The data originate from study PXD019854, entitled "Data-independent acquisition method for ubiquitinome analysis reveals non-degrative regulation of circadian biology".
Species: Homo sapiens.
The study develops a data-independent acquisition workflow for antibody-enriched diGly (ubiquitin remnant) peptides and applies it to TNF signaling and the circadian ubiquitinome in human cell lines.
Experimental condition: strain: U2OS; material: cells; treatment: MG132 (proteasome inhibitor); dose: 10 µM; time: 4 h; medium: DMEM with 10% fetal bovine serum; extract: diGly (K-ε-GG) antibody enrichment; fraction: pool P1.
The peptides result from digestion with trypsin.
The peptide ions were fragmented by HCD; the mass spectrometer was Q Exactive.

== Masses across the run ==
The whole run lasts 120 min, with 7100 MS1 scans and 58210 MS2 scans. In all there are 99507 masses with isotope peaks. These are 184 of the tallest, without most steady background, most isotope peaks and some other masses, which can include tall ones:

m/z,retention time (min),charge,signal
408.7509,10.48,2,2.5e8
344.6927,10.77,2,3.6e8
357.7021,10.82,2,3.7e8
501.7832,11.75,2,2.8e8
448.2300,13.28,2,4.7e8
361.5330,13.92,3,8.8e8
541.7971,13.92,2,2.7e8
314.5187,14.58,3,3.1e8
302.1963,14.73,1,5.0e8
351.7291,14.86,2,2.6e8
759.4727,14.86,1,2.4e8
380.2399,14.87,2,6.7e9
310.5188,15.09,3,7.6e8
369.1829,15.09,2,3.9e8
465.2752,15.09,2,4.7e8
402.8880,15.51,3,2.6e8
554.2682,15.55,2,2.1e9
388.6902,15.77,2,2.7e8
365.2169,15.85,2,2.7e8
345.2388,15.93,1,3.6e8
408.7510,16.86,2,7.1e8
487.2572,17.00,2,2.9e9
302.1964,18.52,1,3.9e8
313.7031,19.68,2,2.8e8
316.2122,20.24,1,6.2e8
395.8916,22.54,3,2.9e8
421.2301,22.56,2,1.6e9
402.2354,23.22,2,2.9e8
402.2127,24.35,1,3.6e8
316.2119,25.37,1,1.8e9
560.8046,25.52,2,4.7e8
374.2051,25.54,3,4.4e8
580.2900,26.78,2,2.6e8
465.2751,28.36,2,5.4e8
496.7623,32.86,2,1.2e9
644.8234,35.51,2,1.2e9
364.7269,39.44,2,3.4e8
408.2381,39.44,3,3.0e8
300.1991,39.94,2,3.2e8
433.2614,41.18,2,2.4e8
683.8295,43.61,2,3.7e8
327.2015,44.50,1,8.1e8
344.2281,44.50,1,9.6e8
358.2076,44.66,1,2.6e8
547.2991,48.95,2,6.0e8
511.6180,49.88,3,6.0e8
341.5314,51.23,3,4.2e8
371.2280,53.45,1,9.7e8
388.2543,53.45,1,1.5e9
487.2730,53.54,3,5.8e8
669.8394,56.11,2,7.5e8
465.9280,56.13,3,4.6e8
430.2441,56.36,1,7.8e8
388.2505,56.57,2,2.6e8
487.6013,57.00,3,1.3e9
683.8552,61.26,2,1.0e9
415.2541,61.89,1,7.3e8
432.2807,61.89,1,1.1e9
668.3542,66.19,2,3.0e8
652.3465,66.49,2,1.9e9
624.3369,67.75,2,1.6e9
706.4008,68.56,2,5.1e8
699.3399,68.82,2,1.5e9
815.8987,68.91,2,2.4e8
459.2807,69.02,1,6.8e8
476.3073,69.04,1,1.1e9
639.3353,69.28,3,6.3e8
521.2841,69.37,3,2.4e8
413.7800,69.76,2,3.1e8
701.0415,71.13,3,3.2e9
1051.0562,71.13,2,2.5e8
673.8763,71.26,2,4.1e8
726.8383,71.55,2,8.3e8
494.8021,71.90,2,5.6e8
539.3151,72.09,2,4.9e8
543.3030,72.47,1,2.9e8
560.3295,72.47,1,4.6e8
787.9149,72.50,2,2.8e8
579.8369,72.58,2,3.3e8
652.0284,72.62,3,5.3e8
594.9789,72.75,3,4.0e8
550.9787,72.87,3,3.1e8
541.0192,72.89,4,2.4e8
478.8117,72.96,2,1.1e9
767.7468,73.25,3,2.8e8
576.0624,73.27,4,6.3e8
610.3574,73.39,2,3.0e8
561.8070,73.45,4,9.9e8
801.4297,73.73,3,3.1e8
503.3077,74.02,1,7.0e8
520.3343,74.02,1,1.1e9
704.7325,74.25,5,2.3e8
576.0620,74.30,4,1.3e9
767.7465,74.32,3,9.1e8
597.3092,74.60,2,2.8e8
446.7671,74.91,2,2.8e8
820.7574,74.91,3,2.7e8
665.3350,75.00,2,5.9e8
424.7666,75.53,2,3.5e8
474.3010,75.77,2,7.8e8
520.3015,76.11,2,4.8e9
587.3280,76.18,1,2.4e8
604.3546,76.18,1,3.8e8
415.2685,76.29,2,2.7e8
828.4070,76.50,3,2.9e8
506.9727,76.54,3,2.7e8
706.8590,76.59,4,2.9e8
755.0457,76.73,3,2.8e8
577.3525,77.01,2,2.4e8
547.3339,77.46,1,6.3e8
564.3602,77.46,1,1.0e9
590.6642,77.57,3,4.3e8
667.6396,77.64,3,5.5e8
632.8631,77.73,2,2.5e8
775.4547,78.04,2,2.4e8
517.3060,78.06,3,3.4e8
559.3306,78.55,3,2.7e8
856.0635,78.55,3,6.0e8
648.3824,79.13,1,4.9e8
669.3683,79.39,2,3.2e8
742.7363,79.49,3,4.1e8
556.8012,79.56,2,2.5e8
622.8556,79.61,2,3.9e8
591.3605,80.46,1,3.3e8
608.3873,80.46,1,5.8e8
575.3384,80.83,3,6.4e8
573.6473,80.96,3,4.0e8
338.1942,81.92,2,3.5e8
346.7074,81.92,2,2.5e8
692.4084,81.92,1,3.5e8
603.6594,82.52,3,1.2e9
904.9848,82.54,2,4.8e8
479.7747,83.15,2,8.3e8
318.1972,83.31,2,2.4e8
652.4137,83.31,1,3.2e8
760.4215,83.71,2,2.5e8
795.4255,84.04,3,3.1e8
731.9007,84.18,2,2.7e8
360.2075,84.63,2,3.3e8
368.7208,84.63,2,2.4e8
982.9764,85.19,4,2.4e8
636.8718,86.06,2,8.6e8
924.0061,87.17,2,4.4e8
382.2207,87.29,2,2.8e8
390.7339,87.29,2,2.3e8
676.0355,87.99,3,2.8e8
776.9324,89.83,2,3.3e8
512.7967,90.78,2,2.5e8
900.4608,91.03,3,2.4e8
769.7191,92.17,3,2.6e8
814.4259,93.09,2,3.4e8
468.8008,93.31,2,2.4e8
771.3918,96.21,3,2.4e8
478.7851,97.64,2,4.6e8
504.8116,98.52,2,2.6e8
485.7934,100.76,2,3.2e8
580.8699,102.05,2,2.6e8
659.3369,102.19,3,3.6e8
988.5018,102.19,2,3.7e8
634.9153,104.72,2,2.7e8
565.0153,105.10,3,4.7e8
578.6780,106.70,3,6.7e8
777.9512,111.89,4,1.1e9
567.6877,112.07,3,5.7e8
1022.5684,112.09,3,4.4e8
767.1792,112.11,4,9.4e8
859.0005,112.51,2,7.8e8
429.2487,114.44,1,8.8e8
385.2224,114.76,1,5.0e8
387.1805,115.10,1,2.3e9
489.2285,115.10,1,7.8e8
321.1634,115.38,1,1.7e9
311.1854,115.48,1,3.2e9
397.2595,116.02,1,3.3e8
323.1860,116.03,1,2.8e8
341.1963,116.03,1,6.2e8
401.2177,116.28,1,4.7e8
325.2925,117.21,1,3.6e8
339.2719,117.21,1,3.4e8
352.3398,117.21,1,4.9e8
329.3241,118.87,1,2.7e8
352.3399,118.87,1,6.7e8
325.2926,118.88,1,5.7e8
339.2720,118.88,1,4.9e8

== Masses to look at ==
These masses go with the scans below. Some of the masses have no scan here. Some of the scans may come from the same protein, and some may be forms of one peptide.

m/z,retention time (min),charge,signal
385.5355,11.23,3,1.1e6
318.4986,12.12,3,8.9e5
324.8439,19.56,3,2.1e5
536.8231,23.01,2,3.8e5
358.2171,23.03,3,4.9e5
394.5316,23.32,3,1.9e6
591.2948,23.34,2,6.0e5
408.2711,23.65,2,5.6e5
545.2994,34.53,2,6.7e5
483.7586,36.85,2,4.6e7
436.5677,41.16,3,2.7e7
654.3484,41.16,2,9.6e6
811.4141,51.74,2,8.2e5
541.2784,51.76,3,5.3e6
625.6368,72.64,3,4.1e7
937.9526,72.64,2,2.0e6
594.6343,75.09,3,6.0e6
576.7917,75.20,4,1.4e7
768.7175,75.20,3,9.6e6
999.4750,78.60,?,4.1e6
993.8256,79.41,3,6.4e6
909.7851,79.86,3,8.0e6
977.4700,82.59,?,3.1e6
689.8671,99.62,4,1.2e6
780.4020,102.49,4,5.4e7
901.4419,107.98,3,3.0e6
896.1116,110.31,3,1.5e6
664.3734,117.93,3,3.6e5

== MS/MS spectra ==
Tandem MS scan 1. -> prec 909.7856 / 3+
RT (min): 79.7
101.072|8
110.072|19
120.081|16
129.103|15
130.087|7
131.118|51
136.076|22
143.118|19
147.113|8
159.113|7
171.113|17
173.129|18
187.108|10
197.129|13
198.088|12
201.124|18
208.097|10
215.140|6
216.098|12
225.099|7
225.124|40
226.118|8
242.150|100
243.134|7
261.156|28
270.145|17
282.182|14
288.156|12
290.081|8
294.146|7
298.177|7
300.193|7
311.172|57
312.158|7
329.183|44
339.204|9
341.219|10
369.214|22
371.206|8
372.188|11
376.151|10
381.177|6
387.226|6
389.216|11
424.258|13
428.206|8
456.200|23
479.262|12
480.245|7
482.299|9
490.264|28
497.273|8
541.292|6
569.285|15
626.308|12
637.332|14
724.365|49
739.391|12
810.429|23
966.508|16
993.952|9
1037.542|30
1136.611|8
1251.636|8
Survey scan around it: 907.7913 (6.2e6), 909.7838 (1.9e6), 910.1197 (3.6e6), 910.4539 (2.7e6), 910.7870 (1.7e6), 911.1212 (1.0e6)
Best candidate: IQSISVLGLEC(cam)EM(ox)DVAK(gg)SFTQNK
Assignment confidence: confident
From: Protein arginine N-methyltransferase 9 (PRMT9, Q6P2P2)
Labelled peaks: imm. Q 101.072 | imm. F 120.081 | y(1)-H2O 129.103 | y(1)-NH3 130.087 | internal-LG-CO 143.118 | y(1) 147.113 | internal-SV-CO 159.113 | internal-LG 171.113 | internal-SI-CO 173.129 | internal-SV 187.108 | internal-QS-H2O 198.088 | internal-SI 201.124 | internal-LE-CO 215.140 | internal-QS 216.098 | b(2)-NH3 225.124 | b(2) 242.150 | internal-LE 243.134 | y(2) 261.156 | internal-SIS-H2O 270.145 | internal-ISV-H2O 282.182 | internal-SIS 288.156 | internal-EC(cam) 290.081 | internal-ISV 300.193 | b(3)-H2O 311.172 | b(3)-NH3 312.158 | b(3) 329.183 | y(3)-H2O 371.206 | y(3)-NH3 372.188 | internal-SISV 387.226 | y(3) 389.216 | b(4)-H2O 424.258 | y(4) 490.264 | y(5) 637.332 | y(6) 724.365 | y(7) 966.508 | y(16)++ 993.952 | y(8) 1037.542 | y(9) 1136.611 | y(10) 1251.636

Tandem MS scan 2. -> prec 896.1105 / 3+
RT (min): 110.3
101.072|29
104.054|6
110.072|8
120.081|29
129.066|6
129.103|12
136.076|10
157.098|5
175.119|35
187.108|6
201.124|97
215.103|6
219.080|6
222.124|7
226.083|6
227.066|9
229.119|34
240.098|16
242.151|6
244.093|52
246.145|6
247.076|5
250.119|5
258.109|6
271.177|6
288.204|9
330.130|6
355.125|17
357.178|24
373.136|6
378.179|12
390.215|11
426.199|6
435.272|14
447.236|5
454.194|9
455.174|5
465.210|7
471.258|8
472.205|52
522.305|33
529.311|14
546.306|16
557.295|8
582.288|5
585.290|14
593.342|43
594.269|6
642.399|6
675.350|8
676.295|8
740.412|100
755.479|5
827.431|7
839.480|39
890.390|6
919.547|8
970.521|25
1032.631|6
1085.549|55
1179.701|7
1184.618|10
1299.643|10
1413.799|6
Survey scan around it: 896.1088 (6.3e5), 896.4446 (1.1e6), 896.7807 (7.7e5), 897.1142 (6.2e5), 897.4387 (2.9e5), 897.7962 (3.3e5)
Best candidate: DIQDLK(gg)FGVEQDVDMVFASFIR
Assignment confidence: confident
From: Pyruvate kinase PKM (PKM, P14618)
Labelled peaks: imm. Q 101.072 | imm. M 104.054 | imm. F 120.081 | internal-GV-CO 129.103 | internal-GV 157.098 | y(1) 175.119 | internal-DV-CO 187.108 | a(2) 201.124 | internal-DV 215.103 | internal-DM-CO 219.080 | b(2) 229.119 | internal-EQ-H2O 240.098 | internal-IQ 242.151 | internal-QD 244.093 | internal-DM 247.076 | internal-EQ 258.109 | y(2)-NH3 271.177 | y(2) 288.204 | internal-DVD 330.130 | internal-EQD-H2O 355.125 | b(3) 357.178 | internal-EQD 373.136 | internal-K(gg)F 390.215 | y(3) 435.272 | internal-K(gg)FG 447.236 | b(4)-H2O 454.194 | b(4)-NH3 455.174 | internal-DLK(gg) 471.258 | b(4) 472.205 | y(4) 522.305 | internal-K(gg)FGV 546.306 | a(5) 557.295 | b(5) 585.290 | y(5) 593.342 | y(6) 740.412 | b(6) 827.431 | y(7) 839.480 | y(8) 970.521 | y(9) 1085.549 | y(10) 1184.618 | y(11) 1299.643

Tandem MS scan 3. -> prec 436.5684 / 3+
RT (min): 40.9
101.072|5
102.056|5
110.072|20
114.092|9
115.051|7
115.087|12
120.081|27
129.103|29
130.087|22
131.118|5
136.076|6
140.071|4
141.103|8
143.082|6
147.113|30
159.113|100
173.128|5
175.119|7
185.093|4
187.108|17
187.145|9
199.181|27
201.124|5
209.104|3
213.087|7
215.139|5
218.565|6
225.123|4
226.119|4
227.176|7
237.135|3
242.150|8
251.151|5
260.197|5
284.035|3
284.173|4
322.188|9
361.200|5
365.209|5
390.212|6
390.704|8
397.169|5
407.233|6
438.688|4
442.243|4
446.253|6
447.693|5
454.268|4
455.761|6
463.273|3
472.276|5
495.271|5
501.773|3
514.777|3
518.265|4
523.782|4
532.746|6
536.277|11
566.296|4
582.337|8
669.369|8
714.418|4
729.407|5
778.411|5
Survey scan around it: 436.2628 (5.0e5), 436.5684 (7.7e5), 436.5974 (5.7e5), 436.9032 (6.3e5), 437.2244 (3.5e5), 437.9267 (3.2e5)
Best candidate: SVETLK(gg)EM(ox)IK
Assignment confidence: confident
From: Pyruvate kinase PKM (PKM, P14618)
Labelled peaks: imm. E 102.056 | y(1)-H2O 129.103 | y(1)-NH3 130.087 | y(1) 147.113 | a(2) 159.113 | b(2) 187.108 | y(2) 260.197 | y(3) 407.233 | y(6)++ 446.253 | y(4)-CH4SO 472.276 | y(4)-H2O 518.265 | y(4) 536.277 | y(5)-CH4SO 714.418 | y(5) 778.411

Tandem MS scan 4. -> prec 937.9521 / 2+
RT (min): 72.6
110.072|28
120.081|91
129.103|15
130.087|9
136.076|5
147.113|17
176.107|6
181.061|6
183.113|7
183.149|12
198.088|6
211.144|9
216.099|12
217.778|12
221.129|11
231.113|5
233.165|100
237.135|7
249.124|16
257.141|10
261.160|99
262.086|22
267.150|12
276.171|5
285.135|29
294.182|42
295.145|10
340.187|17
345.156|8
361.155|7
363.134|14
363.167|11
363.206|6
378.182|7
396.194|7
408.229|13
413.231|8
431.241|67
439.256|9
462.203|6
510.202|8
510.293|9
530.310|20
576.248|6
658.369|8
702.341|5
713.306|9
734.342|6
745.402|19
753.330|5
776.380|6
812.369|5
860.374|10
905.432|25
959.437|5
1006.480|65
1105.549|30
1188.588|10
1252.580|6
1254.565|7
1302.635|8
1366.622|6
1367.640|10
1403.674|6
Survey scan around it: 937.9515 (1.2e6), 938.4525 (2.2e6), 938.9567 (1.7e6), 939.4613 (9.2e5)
Best candidate: IFFTNM(ox)VTC(cam)SQVHFK
Assignment confidence: confident
From: Protein zwilch homolog (ZWILCH, Q9H900)
Labelled peaks: imm. H 110.072 | imm. F 120.081 | y(1)-H2O 129.103 | y(1)-NH3 130.087 | y(1) 147.113 | internal-TN-H2O 198.088 | internal-TN 216.099 | internal-FT-CO 221.129 | internal-FT-H2O 231.113 | a(2) 233.165 | internal-VH 237.135 | internal-FT 249.124 | internal-HF-CO 257.141 | b(2) 261.160 | internal-NM(ox) 262.086 | internal-FF-CO 267.150 | y(2)-H2O 276.171 | internal-HF 285.135 | y(2) 294.182 | internal-FF 295.145 | internal-FTN-H2O 345.156 | internal-NM(ox)V 361.155 | internal-TNM(ox) 363.134 | internal-FTN 363.167 | internal-FFT-H2O 378.182 | internal-FFT 396.194 | b(3) 408.229 | y(3)-H2O 413.231 | y(3) 431.241 | internal-TNM(ox)V 462.203 | internal-FTNM(ox) 510.202 | y(4) 530.310 | y(5) 658.369 | y(12)-CH4SO++ 702.341 | y(12)++ 734.342 | y(6) 745.402 | b(6)-NH3 753.330 | y(7) 905.432 | y(8) 1006.480 | y(9) 1105.549 | y(10)-CH4SO 1188.588 | y(10) 1252.580 | y(11)-CH4SO 1302.635 | y(11) 1366.622 | y(12)-CH4SO 1403.674

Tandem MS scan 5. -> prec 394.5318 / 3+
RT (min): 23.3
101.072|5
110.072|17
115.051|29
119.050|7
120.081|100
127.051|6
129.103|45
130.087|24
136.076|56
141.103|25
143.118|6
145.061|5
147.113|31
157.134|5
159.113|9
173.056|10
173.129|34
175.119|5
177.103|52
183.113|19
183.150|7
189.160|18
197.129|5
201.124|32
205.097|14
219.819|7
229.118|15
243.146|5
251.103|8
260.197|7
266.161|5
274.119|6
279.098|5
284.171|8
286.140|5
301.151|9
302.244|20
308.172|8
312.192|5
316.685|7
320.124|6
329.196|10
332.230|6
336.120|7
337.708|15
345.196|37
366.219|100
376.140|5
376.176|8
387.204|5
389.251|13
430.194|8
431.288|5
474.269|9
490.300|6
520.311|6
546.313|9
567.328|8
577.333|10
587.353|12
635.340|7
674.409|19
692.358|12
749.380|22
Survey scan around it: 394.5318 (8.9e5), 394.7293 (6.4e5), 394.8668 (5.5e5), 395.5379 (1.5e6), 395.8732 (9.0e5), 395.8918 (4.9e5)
Best candidate: LDGFGDSTK(gg)K
Assignment confidence: confident
From: Protein zwilch homolog (ZWILCH, Q9H900)
Labelled peaks: imm. F 120.081 | y(1)-H2O 129.103 | y(1)-NH3 130.087 | y(1) 147.113 | a(2) 201.124 | b(2) 229.118 | b(3) 286.140 | internal-DGF 320.124 | y(2) 389.251 | y(3) 490.300 | y(4) 577.333 | y(5) 692.358 | y(6) 749.380

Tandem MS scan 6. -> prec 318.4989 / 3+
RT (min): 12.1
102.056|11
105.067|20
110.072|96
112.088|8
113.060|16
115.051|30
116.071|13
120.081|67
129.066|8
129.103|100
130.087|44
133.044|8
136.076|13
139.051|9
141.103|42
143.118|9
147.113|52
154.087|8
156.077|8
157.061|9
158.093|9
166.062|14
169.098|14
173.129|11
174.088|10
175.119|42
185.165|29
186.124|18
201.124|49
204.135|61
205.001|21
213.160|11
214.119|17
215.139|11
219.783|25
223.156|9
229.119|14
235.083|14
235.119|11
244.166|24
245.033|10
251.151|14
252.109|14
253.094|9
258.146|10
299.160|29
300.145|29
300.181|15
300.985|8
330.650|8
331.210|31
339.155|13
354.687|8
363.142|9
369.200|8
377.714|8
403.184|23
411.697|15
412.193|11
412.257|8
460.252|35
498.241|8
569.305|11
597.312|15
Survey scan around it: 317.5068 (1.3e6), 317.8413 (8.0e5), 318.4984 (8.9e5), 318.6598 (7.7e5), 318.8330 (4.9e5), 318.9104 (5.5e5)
Best candidate: IENHEGVR
Assignment confidence: likely
From: Pyruvate kinase PKM (PKM, P14618), if the peptide is right
Labelled peaks: imm. E 102.056 | imm. H 110.072 | imm. R-NH3 112.088 | y(1)-NH3 158.093 | y(1) 175.119 | a(2) 215.139 | y(5)++ 299.160 | y(3) 331.210 | y(7)-H2O++ 411.697 | y(7)-NH3++ 412.193 | y(4) 460.252 | y(5) 597.312

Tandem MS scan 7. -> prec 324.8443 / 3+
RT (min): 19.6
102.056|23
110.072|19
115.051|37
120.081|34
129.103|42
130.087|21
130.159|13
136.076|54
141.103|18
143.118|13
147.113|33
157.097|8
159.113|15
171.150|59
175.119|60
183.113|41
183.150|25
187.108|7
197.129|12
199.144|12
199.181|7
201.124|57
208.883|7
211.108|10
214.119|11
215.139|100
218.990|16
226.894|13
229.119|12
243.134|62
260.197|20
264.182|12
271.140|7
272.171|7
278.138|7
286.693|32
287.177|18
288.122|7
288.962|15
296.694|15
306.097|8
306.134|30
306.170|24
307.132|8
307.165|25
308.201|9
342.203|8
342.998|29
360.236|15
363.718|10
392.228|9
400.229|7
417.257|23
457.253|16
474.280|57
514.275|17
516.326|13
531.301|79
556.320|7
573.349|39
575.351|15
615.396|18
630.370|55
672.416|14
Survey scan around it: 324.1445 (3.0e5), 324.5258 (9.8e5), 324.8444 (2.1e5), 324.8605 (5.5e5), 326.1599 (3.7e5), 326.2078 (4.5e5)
Best candidate: TSGPVGGK(gg)R
Assignment confidence: probable
From: Isoform 4 of Protein SFI1 homolog (SFI1, A8K8P3-4)
Labelled peaks: y(1) 175.119 | internal-VGG 214.119 | y(2)-NH3 400.229 | y(2) 417.257 | y(3)-NH3 457.253 | y(3) 474.280 | y(4)-NH3 514.275 | y(4) 531.301 | y(5) 630.370

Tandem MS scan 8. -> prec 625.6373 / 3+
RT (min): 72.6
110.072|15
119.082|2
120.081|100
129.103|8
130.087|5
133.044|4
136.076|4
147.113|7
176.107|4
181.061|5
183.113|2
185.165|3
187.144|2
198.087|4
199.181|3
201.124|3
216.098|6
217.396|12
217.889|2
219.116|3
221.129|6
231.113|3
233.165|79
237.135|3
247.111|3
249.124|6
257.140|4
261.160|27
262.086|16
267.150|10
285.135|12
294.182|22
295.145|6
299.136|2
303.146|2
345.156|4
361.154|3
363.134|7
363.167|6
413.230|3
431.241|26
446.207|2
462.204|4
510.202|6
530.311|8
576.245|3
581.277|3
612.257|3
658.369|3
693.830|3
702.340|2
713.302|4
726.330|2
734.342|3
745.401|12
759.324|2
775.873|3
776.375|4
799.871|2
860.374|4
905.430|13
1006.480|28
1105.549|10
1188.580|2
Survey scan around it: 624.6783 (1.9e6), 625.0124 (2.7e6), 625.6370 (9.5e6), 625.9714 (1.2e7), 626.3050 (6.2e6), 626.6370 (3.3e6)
Same neutral mass as scan 4, at another charge and at about the same time. Recurring here: scan 4's y(3), y(4), y(5), y(6), y(7), y(8), y(9) and y(12)++.
Best candidate: IFFTNM(ox)VTC(cam)SQVHFK
Assignment confidence: confident
From: Protein zwilch homolog (ZWILCH, Q9H900)
Labelled peaks: imm. H 110.072 | imm. F 120.081 | y(1)-H2O 129.103 | y(1)-NH3 130.087 | imm. C(cam) 133.044 | y(1) 147.113 | internal-VT-H2O 183.113 | internal-TN-H2O 198.087 | internal-VT 201.124 | internal-TN 216.098 | internal-M(ox)V-CO 219.116 | internal-FT-CO 221.129 | internal-FT-H2O 231.113 | a(2) 233.165 | internal-VH 237.135 | internal-M(ox)V 247.111 | internal-FT 249.124 | internal-HF-CO 257.140 | b(2) 261.160 | internal-NM(ox) 262.086 | internal-FF-CO 267.150 | internal-HF 285.135 | y(2) 294.182 | internal-FF 295.145 | internal-FTN-H2O 345.156 | internal-NM(ox)V 361.154 | internal-TNM(ox) 363.134 | internal-FTN 363.167 | y(3)-H2O 413.230 | y(3) 431.241 | internal-TNM(ox)V 462.204 | internal-FTNM(ox) 510.202 | y(4) 530.311 | y(5) 658.369 | y(12)-CH4SO++ 702.340 | y(12)++ 734.342 | y(6) 745.401 | y(7) 905.430 | y(8) 1006.480 | y(9) 1105.549 | y(10)-CH4SO 1188.580

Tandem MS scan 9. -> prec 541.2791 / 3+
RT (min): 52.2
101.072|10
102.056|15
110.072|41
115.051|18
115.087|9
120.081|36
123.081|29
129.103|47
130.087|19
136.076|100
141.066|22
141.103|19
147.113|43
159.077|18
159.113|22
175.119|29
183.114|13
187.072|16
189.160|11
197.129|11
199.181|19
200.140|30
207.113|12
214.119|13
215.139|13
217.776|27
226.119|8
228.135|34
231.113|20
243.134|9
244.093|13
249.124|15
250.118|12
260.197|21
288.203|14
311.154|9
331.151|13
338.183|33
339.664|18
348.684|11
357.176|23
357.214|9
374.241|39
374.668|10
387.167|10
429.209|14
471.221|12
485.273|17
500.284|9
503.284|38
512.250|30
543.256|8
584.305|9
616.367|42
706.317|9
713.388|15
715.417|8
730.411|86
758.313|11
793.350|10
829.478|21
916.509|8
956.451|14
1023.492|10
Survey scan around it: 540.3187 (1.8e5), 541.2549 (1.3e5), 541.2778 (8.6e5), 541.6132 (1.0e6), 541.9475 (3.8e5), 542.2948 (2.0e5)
Best candidate: ADK(gg)NYSVNLENLK
Assignment confidence: confident
From: Protein zwilch homolog (ZWILCH, Q9H900)
Labelled peaks: imm. E 102.056 | y(1)-H2O 129.103 | y(1)-NH3 130.087 | imm. Y 136.076 | y(1) 147.113 | a(2) 159.077 | b(2) 187.072 | y(2) 260.197 | internal-NLE 357.176 | y(3)-NH3 357.214 | y(3) 374.241 | b(3) 429.209 | internal-NLEN 471.221 | y(4)-H2O 485.273 | y(4) 503.284 | b(4) 543.256 | y(5) 616.367 | b(5) 706.317 | y(6)-NH3 713.388 | y(6) 730.411 | b(6) 793.350 | y(7) 829.478 | y(8) 916.509

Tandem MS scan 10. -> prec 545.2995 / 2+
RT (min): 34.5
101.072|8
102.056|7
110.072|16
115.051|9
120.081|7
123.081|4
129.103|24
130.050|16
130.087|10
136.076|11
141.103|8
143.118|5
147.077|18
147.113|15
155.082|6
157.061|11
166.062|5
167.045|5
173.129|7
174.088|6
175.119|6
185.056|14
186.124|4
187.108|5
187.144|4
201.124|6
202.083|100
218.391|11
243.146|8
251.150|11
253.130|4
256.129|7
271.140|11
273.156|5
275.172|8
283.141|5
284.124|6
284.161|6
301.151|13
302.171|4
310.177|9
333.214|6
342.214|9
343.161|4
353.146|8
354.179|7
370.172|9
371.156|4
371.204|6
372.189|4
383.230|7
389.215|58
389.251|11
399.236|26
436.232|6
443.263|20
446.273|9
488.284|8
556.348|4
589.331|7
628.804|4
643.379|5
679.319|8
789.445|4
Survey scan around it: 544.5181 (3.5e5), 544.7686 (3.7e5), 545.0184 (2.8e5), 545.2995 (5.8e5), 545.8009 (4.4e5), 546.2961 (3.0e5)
Best candidate: SNVSITVK(gg)Q
Assignment confidence: confident
From: Protein arginine N-methyltransferase 9 (PRMT9, Q6P2P2)
Labelled peaks: imm. Q 101.072 | y(1)-NH3 130.050 | y(1) 147.077 | internal-SI-CO 173.129 | a(2) 174.088 | b(2)-NH3 185.056 | internal-VS 187.108 | internal-SI 201.124 | b(2) 202.083 | a(3) 273.156 | b(3)-H2O 283.141 | b(3)-NH3 284.124 | internal-SIT-H2O 284.161 | b(3) 301.151 | internal-SIT 302.171 | internal-VK(gg) 342.214 | b(4)-H2O 370.172 | b(4)-NH3 371.156 | y(2)-H2O 371.204 | y(2)-NH3 372.189 | y(2) 389.215 | internal-TVK(gg) 443.263 | y(3) 488.284 | internal-ITVK(gg) 556.348 | y(4) 589.331 | y(6) 789.445

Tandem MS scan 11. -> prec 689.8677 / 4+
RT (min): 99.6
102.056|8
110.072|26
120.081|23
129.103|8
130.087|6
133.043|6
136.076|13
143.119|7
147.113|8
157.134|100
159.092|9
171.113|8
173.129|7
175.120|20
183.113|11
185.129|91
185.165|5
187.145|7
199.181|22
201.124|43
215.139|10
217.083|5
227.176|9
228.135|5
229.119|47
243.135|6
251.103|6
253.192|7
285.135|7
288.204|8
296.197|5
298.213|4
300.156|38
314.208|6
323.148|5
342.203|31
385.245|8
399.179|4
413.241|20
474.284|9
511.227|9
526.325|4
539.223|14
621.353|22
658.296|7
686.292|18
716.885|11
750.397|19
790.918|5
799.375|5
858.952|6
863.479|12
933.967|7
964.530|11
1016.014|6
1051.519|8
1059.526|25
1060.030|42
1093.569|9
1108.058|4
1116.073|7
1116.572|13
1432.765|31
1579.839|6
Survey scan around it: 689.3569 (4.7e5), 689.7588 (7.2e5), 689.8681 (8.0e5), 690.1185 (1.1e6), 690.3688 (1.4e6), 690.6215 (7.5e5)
Best candidate: IALDLISEANHFPK(gg)ETLEFWLR
Assignment confidence: confident
From: Protein arginine N-methyltransferase 9 (PRMT9, Q6P2P2)
Labelled peaks: imm. E 102.056 | imm. H 110.072 | imm. F 120.081 | a(2) 157.134 | imm. W 159.092 | internal-IS-CO 173.129 | y(1) 175.120 | internal-IS-H2O 183.113 | b(2) 185.129 | internal-TL-CO 187.145 | internal-LI-CO 199.181 | internal-IS 201.124 | internal-TL 215.139 | internal-SE 217.083 | internal-LI 227.176 | internal-LD 229.119 | internal-LE 243.135 | internal-HF 285.135 | y(2) 288.204 | internal-LIS-H2O 296.197 | b(3) 298.213 | internal-ALD 300.156 | internal-LIS 314.208 | internal-ANH 323.148 | internal-LDL 342.203 | a(4) 385.245 | internal-NHF 399.179 | b(4) 413.241 | y(3) 474.284 | b(5) 526.325 | y(4) 621.353 | y(10)++ 716.885 | y(5) 750.397 | y(12)++ 858.952 | y(6) 863.479 | y(7) 964.530 | y(15)++ 1016.014 | y(16)++ 1059.526 | y(16)++ isotope 1060.030 | y(8) 1093.569 | y(17)++ 1116.073 | y(17)++ isotope 1116.572 | y(10) 1432.765 | y(11) 1579.839

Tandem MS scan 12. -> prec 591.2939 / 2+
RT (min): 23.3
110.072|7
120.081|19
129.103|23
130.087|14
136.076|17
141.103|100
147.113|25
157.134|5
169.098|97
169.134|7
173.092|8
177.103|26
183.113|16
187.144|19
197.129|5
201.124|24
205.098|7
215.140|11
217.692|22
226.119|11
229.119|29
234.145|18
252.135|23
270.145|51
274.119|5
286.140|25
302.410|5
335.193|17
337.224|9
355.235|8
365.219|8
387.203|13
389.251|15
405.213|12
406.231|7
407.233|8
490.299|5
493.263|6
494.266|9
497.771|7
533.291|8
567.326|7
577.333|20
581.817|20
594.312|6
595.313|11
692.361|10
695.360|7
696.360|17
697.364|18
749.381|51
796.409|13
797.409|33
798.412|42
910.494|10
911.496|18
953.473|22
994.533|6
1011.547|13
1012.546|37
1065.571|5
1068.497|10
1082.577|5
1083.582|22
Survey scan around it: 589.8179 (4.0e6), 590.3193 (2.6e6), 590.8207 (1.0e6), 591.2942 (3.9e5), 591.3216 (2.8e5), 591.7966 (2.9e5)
Same neutral mass as scan 5, in a different charge state and at about the same time. The peaks in common include that scan's b(2), b(3), y(1), y(2), y(3), y(4), y(5) and y(6).
Best candidate: LDGFGDSTK(gg)K
Assignment confidence: confident
From: Protein zwilch homolog (ZWILCH, Q9H900)
Labelled peaks: imm. F 120.081 | y(1)-H2O 129.103 | y(1)-NH3 130.087 | y(1) 147.113 | a(2) 201.124 | b(2) 229.119 | b(3) 286.140 | y(2) 389.251 | y(3) 490.299 | y(4) 577.333 | y(5) 692.361 | y(6) 749.381 | y(8) 953.473 | y(9) 1068.497

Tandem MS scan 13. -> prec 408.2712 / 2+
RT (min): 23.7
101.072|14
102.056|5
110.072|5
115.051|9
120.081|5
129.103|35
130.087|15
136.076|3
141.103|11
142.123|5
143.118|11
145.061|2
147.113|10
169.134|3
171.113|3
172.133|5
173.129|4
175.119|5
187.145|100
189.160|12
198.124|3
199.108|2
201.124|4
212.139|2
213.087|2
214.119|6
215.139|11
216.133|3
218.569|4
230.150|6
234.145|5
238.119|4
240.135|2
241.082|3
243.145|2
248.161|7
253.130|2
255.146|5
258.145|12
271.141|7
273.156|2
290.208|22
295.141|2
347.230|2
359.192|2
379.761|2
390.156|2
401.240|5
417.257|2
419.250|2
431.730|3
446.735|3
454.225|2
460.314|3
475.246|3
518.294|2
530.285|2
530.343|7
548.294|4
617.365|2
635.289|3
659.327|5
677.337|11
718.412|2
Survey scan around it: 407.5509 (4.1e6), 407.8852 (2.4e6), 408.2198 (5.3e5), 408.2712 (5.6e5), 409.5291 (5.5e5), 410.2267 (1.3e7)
Best candidate: NIKIISK
Assignment confidence: likely
From: Pyruvate kinase PKM (PKM, P14618), if the peptide is right
Labelled peaks: y(1)-H2O 129.103 | y(1)-NH3 130.087 | y(1) 147.113 | y(2)-H2O 216.133 | y(2) 234.145 | y(3) 347.230 | y(4) 460.314

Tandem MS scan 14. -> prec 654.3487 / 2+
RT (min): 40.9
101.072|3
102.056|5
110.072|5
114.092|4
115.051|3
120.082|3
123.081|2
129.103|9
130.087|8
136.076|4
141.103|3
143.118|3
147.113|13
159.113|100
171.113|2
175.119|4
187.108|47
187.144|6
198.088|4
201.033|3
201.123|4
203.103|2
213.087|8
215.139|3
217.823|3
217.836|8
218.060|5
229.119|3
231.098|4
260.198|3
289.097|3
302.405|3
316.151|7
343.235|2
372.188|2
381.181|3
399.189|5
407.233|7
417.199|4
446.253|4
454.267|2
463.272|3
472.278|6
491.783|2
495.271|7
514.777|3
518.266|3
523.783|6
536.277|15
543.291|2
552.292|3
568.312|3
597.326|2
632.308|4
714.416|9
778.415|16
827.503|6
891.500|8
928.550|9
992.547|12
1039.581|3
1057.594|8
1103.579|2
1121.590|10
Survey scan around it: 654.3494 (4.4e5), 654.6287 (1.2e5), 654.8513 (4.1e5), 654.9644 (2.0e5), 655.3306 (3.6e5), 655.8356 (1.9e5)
Same neutral mass as scan 3, in a different charge state and at about the same time. The peaks in common include scan 3's b(2), y(1), y(2), y(3), y(4), y(5) and y(6)++.
Best candidate: SVETLK(gg)EM(ox)IK
Assignment confidence: confident
From: Pyruvate kinase PKM (PKM, P14618)
Labelled peaks: imm. E 102.056 | y(1)-H2O 129.103 | y(1)-NH3 130.087 | y(1) 147.113 | a(2) 159.113 | b(2) 187.108 | internal-TL-CO 187.144 | internal-VE-CO 201.123 | internal-ET-CO 203.103 | internal-ET-H2O 213.087 | internal-TL 215.139 | internal-VE 229.119 | internal-ET 231.098 | y(2) 260.198 | b(3) 316.151 | y(3)-CH4SO 343.235 | internal-K(gg)E 372.188 | b(4)-H2O 399.189 | y(3) 407.233 | b(4) 417.199 | y(6)++ 446.253 | y(4)-CH4SO 472.278 | y(4)-H2O 518.266 | y(4) 536.277 | y(8)-H2O++ 552.292 | internal-LK(gg)EM(ox) 632.308 | y(5)-CH4SO 714.416 | y(5) 778.415 | y(6)-CH4SO 827.503 | y(6) 891.500 | y(7)-CH4SO 928.550 | y(7) 992.547 | y(8)-CH4SO 1057.594 | y(8)-H2O 1103.579 | y(8) 1121.590

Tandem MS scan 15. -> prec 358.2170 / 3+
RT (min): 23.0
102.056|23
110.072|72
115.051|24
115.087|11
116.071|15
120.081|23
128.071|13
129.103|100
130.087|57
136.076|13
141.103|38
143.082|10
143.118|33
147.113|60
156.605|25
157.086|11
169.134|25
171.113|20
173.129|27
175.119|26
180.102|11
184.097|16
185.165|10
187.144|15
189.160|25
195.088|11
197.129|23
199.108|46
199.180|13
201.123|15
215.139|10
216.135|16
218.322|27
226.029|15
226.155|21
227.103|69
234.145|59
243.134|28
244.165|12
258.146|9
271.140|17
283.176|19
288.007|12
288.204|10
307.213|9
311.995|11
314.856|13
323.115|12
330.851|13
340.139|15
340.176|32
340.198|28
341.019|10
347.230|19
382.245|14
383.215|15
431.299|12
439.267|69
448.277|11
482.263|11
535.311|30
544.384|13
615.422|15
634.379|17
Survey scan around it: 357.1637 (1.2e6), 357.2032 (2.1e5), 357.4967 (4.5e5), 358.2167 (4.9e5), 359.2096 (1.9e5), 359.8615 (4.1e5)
Best candidate: K(gg)PVVSTISK
Assignment confidence: confident
From: Cystine/glutamate transporter (SLC7A11, Q9UPY5)
Labelled peaks: y(1)-H2O 129.103 | y(1)-NH3 130.087 | y(1) 147.113 | y(2)-H2O 216.135 | y(2) 234.145 | b(2) 340.198 | y(3) 347.230 | b(3) 439.267 | y(4) 448.277 | y(5) 535.311 | y(6) 634.379

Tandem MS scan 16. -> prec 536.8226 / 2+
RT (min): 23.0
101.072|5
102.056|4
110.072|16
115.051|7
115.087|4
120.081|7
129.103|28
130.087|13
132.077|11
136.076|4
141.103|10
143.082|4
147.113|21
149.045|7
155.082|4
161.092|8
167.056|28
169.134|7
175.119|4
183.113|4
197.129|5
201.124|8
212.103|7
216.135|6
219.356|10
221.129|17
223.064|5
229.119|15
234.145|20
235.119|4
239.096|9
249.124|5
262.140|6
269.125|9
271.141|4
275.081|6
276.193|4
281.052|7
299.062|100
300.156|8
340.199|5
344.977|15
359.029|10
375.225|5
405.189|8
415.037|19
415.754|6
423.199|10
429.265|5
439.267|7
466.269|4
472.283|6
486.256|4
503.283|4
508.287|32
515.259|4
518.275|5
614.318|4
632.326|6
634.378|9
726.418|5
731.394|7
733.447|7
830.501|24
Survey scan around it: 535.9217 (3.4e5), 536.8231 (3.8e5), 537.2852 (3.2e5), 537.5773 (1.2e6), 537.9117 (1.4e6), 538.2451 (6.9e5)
Same neutral mass as scan 15, in a different charge state and at about the same time. Shared peaks include that scan's b(2), b(3), y(1), y(2) and y(6).
Best candidate: K(gg)PVVSTISK
Assignment confidence: confident
From: Cystine/glutamate transporter (SLC7A11, Q9UPY5)
Labelled peaks: y(1)-H2O 129.103 | y(1)-NH3 130.087 | y(1) 147.113 | y(2)-H2O 216.135 | y(2) 234.145 | b(2) 340.199 | y(8)++ 415.754 | b(3) 439.267 | y(6) 634.378 | b(6) 726.418 | y(7) 733.447 | y(8) 830.501

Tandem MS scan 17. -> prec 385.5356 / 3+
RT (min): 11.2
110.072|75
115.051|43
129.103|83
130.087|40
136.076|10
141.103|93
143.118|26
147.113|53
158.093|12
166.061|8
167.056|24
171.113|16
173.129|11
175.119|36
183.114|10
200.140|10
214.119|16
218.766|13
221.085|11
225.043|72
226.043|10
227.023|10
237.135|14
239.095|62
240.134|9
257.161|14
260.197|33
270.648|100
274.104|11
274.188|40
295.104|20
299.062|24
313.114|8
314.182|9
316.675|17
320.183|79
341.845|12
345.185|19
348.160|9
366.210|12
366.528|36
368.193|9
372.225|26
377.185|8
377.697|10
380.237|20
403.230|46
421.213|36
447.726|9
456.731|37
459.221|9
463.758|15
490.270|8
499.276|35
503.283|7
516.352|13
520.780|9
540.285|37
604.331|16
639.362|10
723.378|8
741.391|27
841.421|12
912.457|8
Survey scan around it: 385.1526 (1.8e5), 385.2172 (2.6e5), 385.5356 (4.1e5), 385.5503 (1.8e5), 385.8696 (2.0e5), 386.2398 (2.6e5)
Best candidate: K(gg)ASDVHEVR
Assignment confidence: confident
From: Pyruvate kinase PKM (PKM, P14618)
Labelled peaks: imm. H 110.072 | y(1)-NH3 158.093 | y(1) 175.119 | y(2)-NH3 257.161 | y(4)++ 270.648 | internal-ASD 274.104 | y(2) 274.188 | b(2) 314.182 | y(5)++ 320.183 | y(6)++ 377.697 | y(3) 403.230 | y(7)++ 421.213 | y(8)-H2O++ 447.726 | y(8)++ 456.731 | y(4) 540.285 | y(5) 639.362 | y(7) 841.421 | y(8) 912.457

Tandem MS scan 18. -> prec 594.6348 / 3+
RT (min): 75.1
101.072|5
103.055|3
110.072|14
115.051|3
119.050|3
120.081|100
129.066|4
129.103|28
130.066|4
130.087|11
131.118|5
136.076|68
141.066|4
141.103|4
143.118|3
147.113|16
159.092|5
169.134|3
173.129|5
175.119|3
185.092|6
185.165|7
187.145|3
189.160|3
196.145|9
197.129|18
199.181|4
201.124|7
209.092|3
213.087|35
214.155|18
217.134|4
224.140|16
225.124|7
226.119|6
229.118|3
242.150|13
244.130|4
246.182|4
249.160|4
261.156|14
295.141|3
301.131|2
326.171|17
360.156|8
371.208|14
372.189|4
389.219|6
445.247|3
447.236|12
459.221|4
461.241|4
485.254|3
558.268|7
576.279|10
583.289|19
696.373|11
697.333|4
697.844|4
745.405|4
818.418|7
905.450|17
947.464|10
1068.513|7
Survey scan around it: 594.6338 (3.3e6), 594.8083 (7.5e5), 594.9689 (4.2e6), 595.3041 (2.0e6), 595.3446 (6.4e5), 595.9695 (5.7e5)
Best candidate: QLFPDLYSK(gg)EWNK
Assignment confidence: confident
From: 5' exonuclease Apollo (DCLRE1B, Q9H816)
Labelled peaks: a(1) 101.072 | imm. F 120.081 | y(1)-H2O 129.103 | y(1)-NH3 130.087 | imm. Y 136.076 | y(1) 147.113 | imm. W 159.092 | internal-PD-CO 185.092 | internal-DL-CO 201.124 | internal-PD 213.087 | a(2) 214.155 | b(2)-H2O 224.140 | b(2)-NH3 225.124 | internal-DL 229.118 | b(2) 242.150 | y(2)-NH3 244.130 | y(2) 261.156 | internal-WN 301.131 | internal-PDL 326.171 | internal-FPD 360.156 | b(3)-H2O 371.208 | b(3)-NH3 372.189 | b(3) 389.219 | y(3) 447.236 | internal-SK(gg)E 459.221 | y(4)-H2O 558.268 | y(4) 576.279 | b(5)-H2O 583.289 | b(6)-H2O 696.373 | y(5) 818.418 | y(6) 905.450 | y(7) 1068.513

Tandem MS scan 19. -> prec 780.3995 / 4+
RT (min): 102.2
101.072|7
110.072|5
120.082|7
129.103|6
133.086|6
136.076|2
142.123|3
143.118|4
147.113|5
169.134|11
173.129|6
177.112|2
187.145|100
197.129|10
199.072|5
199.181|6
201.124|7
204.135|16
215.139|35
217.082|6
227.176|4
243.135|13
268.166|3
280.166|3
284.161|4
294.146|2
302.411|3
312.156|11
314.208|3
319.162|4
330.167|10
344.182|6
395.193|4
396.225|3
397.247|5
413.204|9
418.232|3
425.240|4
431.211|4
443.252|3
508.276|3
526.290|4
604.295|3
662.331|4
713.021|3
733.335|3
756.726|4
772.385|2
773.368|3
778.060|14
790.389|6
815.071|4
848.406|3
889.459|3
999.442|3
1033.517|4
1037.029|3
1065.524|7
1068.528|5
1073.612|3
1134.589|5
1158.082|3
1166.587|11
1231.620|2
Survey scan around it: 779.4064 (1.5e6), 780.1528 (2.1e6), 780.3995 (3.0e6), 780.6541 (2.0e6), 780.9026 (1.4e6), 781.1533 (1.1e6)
Best candidate: unidentified
Several fragments fit a peptide of similar m/z: TIESILEPVAQQISHLVIM(ox)HEEGEVDGK, 4+, precursor 780.15. Ions: y(1) 147.113 | y(2) 204.135 | b(2) 215.139 | y(3) 319.162 | b(3) 344.182 | y(4) 418.232 | b(4) 431.211 | y(6) 604.295 | y(7) 733.335 | y(9) 999.442

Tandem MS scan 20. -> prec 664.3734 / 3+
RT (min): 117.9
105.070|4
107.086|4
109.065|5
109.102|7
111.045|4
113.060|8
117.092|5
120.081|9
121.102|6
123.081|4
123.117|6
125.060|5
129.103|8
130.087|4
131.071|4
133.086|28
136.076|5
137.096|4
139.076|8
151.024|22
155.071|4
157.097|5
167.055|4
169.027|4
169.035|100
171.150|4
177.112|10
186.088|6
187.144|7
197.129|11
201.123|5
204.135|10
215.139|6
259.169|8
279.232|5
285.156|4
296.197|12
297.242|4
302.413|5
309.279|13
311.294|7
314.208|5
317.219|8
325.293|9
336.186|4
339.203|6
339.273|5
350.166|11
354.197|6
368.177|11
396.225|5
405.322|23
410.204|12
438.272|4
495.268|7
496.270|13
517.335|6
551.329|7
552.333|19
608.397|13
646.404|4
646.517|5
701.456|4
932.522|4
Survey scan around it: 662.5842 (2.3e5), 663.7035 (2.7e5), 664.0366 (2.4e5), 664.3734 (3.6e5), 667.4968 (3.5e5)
Best candidate: unknown

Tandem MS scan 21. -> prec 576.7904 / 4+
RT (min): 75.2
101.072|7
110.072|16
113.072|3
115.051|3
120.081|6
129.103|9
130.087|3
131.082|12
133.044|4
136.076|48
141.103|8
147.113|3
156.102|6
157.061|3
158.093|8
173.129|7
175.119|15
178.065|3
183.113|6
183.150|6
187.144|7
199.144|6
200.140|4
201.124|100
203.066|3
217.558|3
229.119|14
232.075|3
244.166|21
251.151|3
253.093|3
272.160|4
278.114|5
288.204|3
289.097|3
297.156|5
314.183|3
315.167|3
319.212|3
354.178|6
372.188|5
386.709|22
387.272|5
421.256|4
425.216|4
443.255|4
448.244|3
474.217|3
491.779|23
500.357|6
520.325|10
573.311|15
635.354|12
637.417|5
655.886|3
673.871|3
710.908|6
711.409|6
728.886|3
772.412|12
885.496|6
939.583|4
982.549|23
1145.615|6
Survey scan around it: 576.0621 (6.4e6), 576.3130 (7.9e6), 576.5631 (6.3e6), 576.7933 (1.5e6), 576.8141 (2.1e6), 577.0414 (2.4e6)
Best candidate: DIEK(gg)AC(cam)QSIYPLHDVFVR
Assignment confidence: confident
From: Small ribosomal subunit protein eS1 (RPS3A, P61247)
Labelled peaks: imm. Q 101.072 | imm. H 110.072 | imm. F 120.081 | imm. C(cam) 133.044 | imm. Y 136.076 | y(1)-NH3 158.093 | y(1) 175.119 | a(2) 201.124 | b(2) 229.119 | internal-AC(cam) 232.075 | internal-LH 251.151 | internal-HD 253.093 | internal-C(cam)Q 289.097 | internal-K(gg)A 314.183 | internal-EK(gg)-H2O 354.178 | internal-EK(gg) 372.188 | y(6)++ 386.709 | y(3) 421.256 | y(7)++ 443.255 | internal-K(gg)AC(cam) 474.217 | y(8)++ 491.779 | y(4) 520.325 | y(9)++ 573.311 | y(5) 635.354 | y(12)-NH3++ 728.886 | y(6) 772.412 | y(7) 885.496 | y(8) 982.549 | y(9) 1145.615

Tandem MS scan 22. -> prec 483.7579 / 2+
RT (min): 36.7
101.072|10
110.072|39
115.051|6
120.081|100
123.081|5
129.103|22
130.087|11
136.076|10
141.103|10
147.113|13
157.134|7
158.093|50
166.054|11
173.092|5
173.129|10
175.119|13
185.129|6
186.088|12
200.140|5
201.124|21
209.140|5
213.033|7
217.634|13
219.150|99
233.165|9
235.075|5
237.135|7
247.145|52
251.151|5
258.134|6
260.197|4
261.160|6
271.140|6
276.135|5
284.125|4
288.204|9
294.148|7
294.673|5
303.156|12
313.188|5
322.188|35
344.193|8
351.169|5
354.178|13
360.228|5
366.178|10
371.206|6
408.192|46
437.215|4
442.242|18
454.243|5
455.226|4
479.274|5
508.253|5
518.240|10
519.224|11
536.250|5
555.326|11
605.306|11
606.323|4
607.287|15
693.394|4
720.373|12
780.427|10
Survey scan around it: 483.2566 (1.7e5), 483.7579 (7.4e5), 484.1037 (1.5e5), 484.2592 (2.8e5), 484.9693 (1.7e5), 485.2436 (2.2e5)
Best candidate: VFLAQK(gg)M(ox)
Assignment confidence: confident
From: Pyruvate kinase PKM (PKM, P14618) (or a close relative)
Labelled peaks: imm. Q 101.072 | imm. F 120.081 | y(1) 166.054 | a(2) 219.150 | b(2) 247.145 | internal-LAQ 313.188 | y(2)-CH4SO 344.193 | b(3) 360.228 | y(2) 408.192 | internal-AQK(gg) 442.242 | y(3)-H2O 518.240 | y(3)-NH3 519.224 | y(3) 536.250 | internal-LAQK(gg) 555.326 | y(4) 607.287 | y(5) 720.373

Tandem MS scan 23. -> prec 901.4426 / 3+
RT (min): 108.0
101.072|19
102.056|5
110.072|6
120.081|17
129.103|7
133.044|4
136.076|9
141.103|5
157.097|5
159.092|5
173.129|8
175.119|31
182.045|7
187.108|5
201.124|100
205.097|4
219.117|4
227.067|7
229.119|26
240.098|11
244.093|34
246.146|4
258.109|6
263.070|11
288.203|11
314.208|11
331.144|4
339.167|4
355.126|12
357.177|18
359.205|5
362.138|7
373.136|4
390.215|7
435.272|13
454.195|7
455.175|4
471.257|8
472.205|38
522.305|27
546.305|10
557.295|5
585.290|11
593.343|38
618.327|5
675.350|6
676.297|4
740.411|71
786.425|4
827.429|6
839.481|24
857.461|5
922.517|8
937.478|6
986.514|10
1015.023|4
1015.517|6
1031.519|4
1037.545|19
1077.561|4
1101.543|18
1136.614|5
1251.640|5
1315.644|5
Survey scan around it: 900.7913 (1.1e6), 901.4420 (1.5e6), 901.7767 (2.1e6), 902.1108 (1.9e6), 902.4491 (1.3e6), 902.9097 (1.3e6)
Compared with scan 2, this peptide measures about 16.00 Da heavier. Recurring here: that scan's b(6), y(1), y(2), y(3), y(4), y(5), y(6) and y(7). Shifted by that mass: scan 2's y(8) to 986.514, y(9) to 1101.543, y(11) to 1315.644.
Best candidate: DIQDLK(gg)FGVEQDVDM(ox)VFASFIR
Assignment confidence: confident
From: Pyruvate kinase PKM (PKM, P14618)
Labelled peaks: imm. Q 101.072 | imm. E 102.056 | imm. F 120.081 | internal-GV-CO 129.103 | internal-GV 157.097 | y(1) 175.119 | a(2) 201.124 | internal-FG 205.097 | b(2) 229.119 | internal-EQ-H2O 240.098 | internal-QD 244.093 | internal-EQ 258.109 | internal-DM(ox) 263.070 | y(2) 288.203 | b(3)-H2O 339.167 | internal-EQD-H2O 355.126 | b(3) 357.177 | internal-VDM(ox) 362.138 | internal-EQD 373.136 | internal-K(gg)F 390.215 | y(3) 435.272 | b(4)-H2O 454.195 | b(4)-NH3 455.175 | internal-DLK(gg) 471.257 | b(4) 472.205 | y(4) 522.305 | internal-K(gg)FGV 546.305 | a(5) 557.295 | b(5) 585.290 | y(5) 593.343 | internal-DLK(gg)F 618.327 | y(6) 740.411 | b(6) 827.429 | y(7) 839.481 | y(8)-CH4SO 922.517 | y(8) 986.514 | b(8) 1031.519 | y(9)-CH4SO 1037.545 | y(9) 1101.543 | y(10)-CH4SO 1136.614 | y(11)-CH4SO 1251.640 | y(11) 1315.644

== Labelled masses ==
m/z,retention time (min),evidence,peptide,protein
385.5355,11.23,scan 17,K(gg)ASDVHEVR,PKM
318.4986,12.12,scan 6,IENHEGVR (uncertain),"PKM, if the peptide is right"
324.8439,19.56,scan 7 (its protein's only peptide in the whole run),TSGPVGGK(gg)R,SFI1 (rests on one peptide)
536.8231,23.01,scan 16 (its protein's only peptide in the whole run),K(gg)PVVSTISK,SLC7A11 (rests on one peptide)
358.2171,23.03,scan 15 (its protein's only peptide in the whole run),K(gg)PVVSTISK,SLC7A11 (rests on one peptide)
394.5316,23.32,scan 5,LDGFGDSTK(gg)K,ZWILCH
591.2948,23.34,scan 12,LDGFGDSTK(gg)K,ZWILCH
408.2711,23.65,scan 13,NIKIISK (uncertain),"PKM, if the peptide is right"
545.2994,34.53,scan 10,SNVSITVK(gg)Q,PRMT9
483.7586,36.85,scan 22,VFLAQK(gg)M(ox),PKM (or a close relative)
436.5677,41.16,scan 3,SVETLK(gg)EM(ox)IK,PKM
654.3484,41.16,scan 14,SVETLK(gg)EM(ox)IK,PKM
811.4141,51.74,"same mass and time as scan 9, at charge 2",ADK(gg)NYSVNLENLK,ZWILCH
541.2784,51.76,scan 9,ADK(gg)NYSVNLENLK,ZWILCH
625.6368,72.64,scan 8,IFFTNM(ox)VTC(cam)SQVHFK,ZWILCH
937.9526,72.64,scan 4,IFFTNM(ox)VTC(cam)SQVHFK,ZWILCH
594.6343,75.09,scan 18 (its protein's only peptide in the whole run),QLFPDLYSK(gg)EWNK,DCLRE1B (rests on one peptide)
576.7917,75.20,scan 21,DIEK(gg)AC(cam)QSIYPLHDVFVR,RPS3A
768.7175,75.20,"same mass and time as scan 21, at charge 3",DIEK(gg)AC(cam)QSIYPLHDVFVR,RPS3A
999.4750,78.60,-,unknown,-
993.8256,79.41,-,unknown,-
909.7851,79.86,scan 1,IQSISVLGLEC(cam)EM(ox)DVAK(gg)SFTQNK,PRMT9
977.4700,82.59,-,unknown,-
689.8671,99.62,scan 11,IALDLISEANHFPK(gg)ETLEFWLR,PRMT9
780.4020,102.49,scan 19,unknown,-
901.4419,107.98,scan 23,DIQDLK(gg)FGVEQDVDM(ox)VFASFIR,PKM
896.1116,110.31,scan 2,DIQDLK(gg)FGVEQDVDMVFASFIR,PKM
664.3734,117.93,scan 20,unknown,-

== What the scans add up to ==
- Scans 1, 10 and 11: 3 peptides of Protein arginine N-methyltransferase 9 (PRMT9, Q6P2P2). These scans cover residues 466-488, 617-638 and 837-845 of its 845 residues.
- Scans 2, 3, 14, 17, 22 and 23: 4 peptides of Pyruvate kinase PKM (PKM, P14618). These scans cover residues 57-66, 225-255 and 306-312 of its 531 residues. 1 of the peptides could also come from a close relative. Scans 6 and 13 may belong here too.
- Scans 4, 5, 8, 9 and 12: 3 peptides of Protein zwilch homolog (ZWILCH, Q9H900). These scans cover residues 174-186, 309-318 and 577-591 of its 591 residues.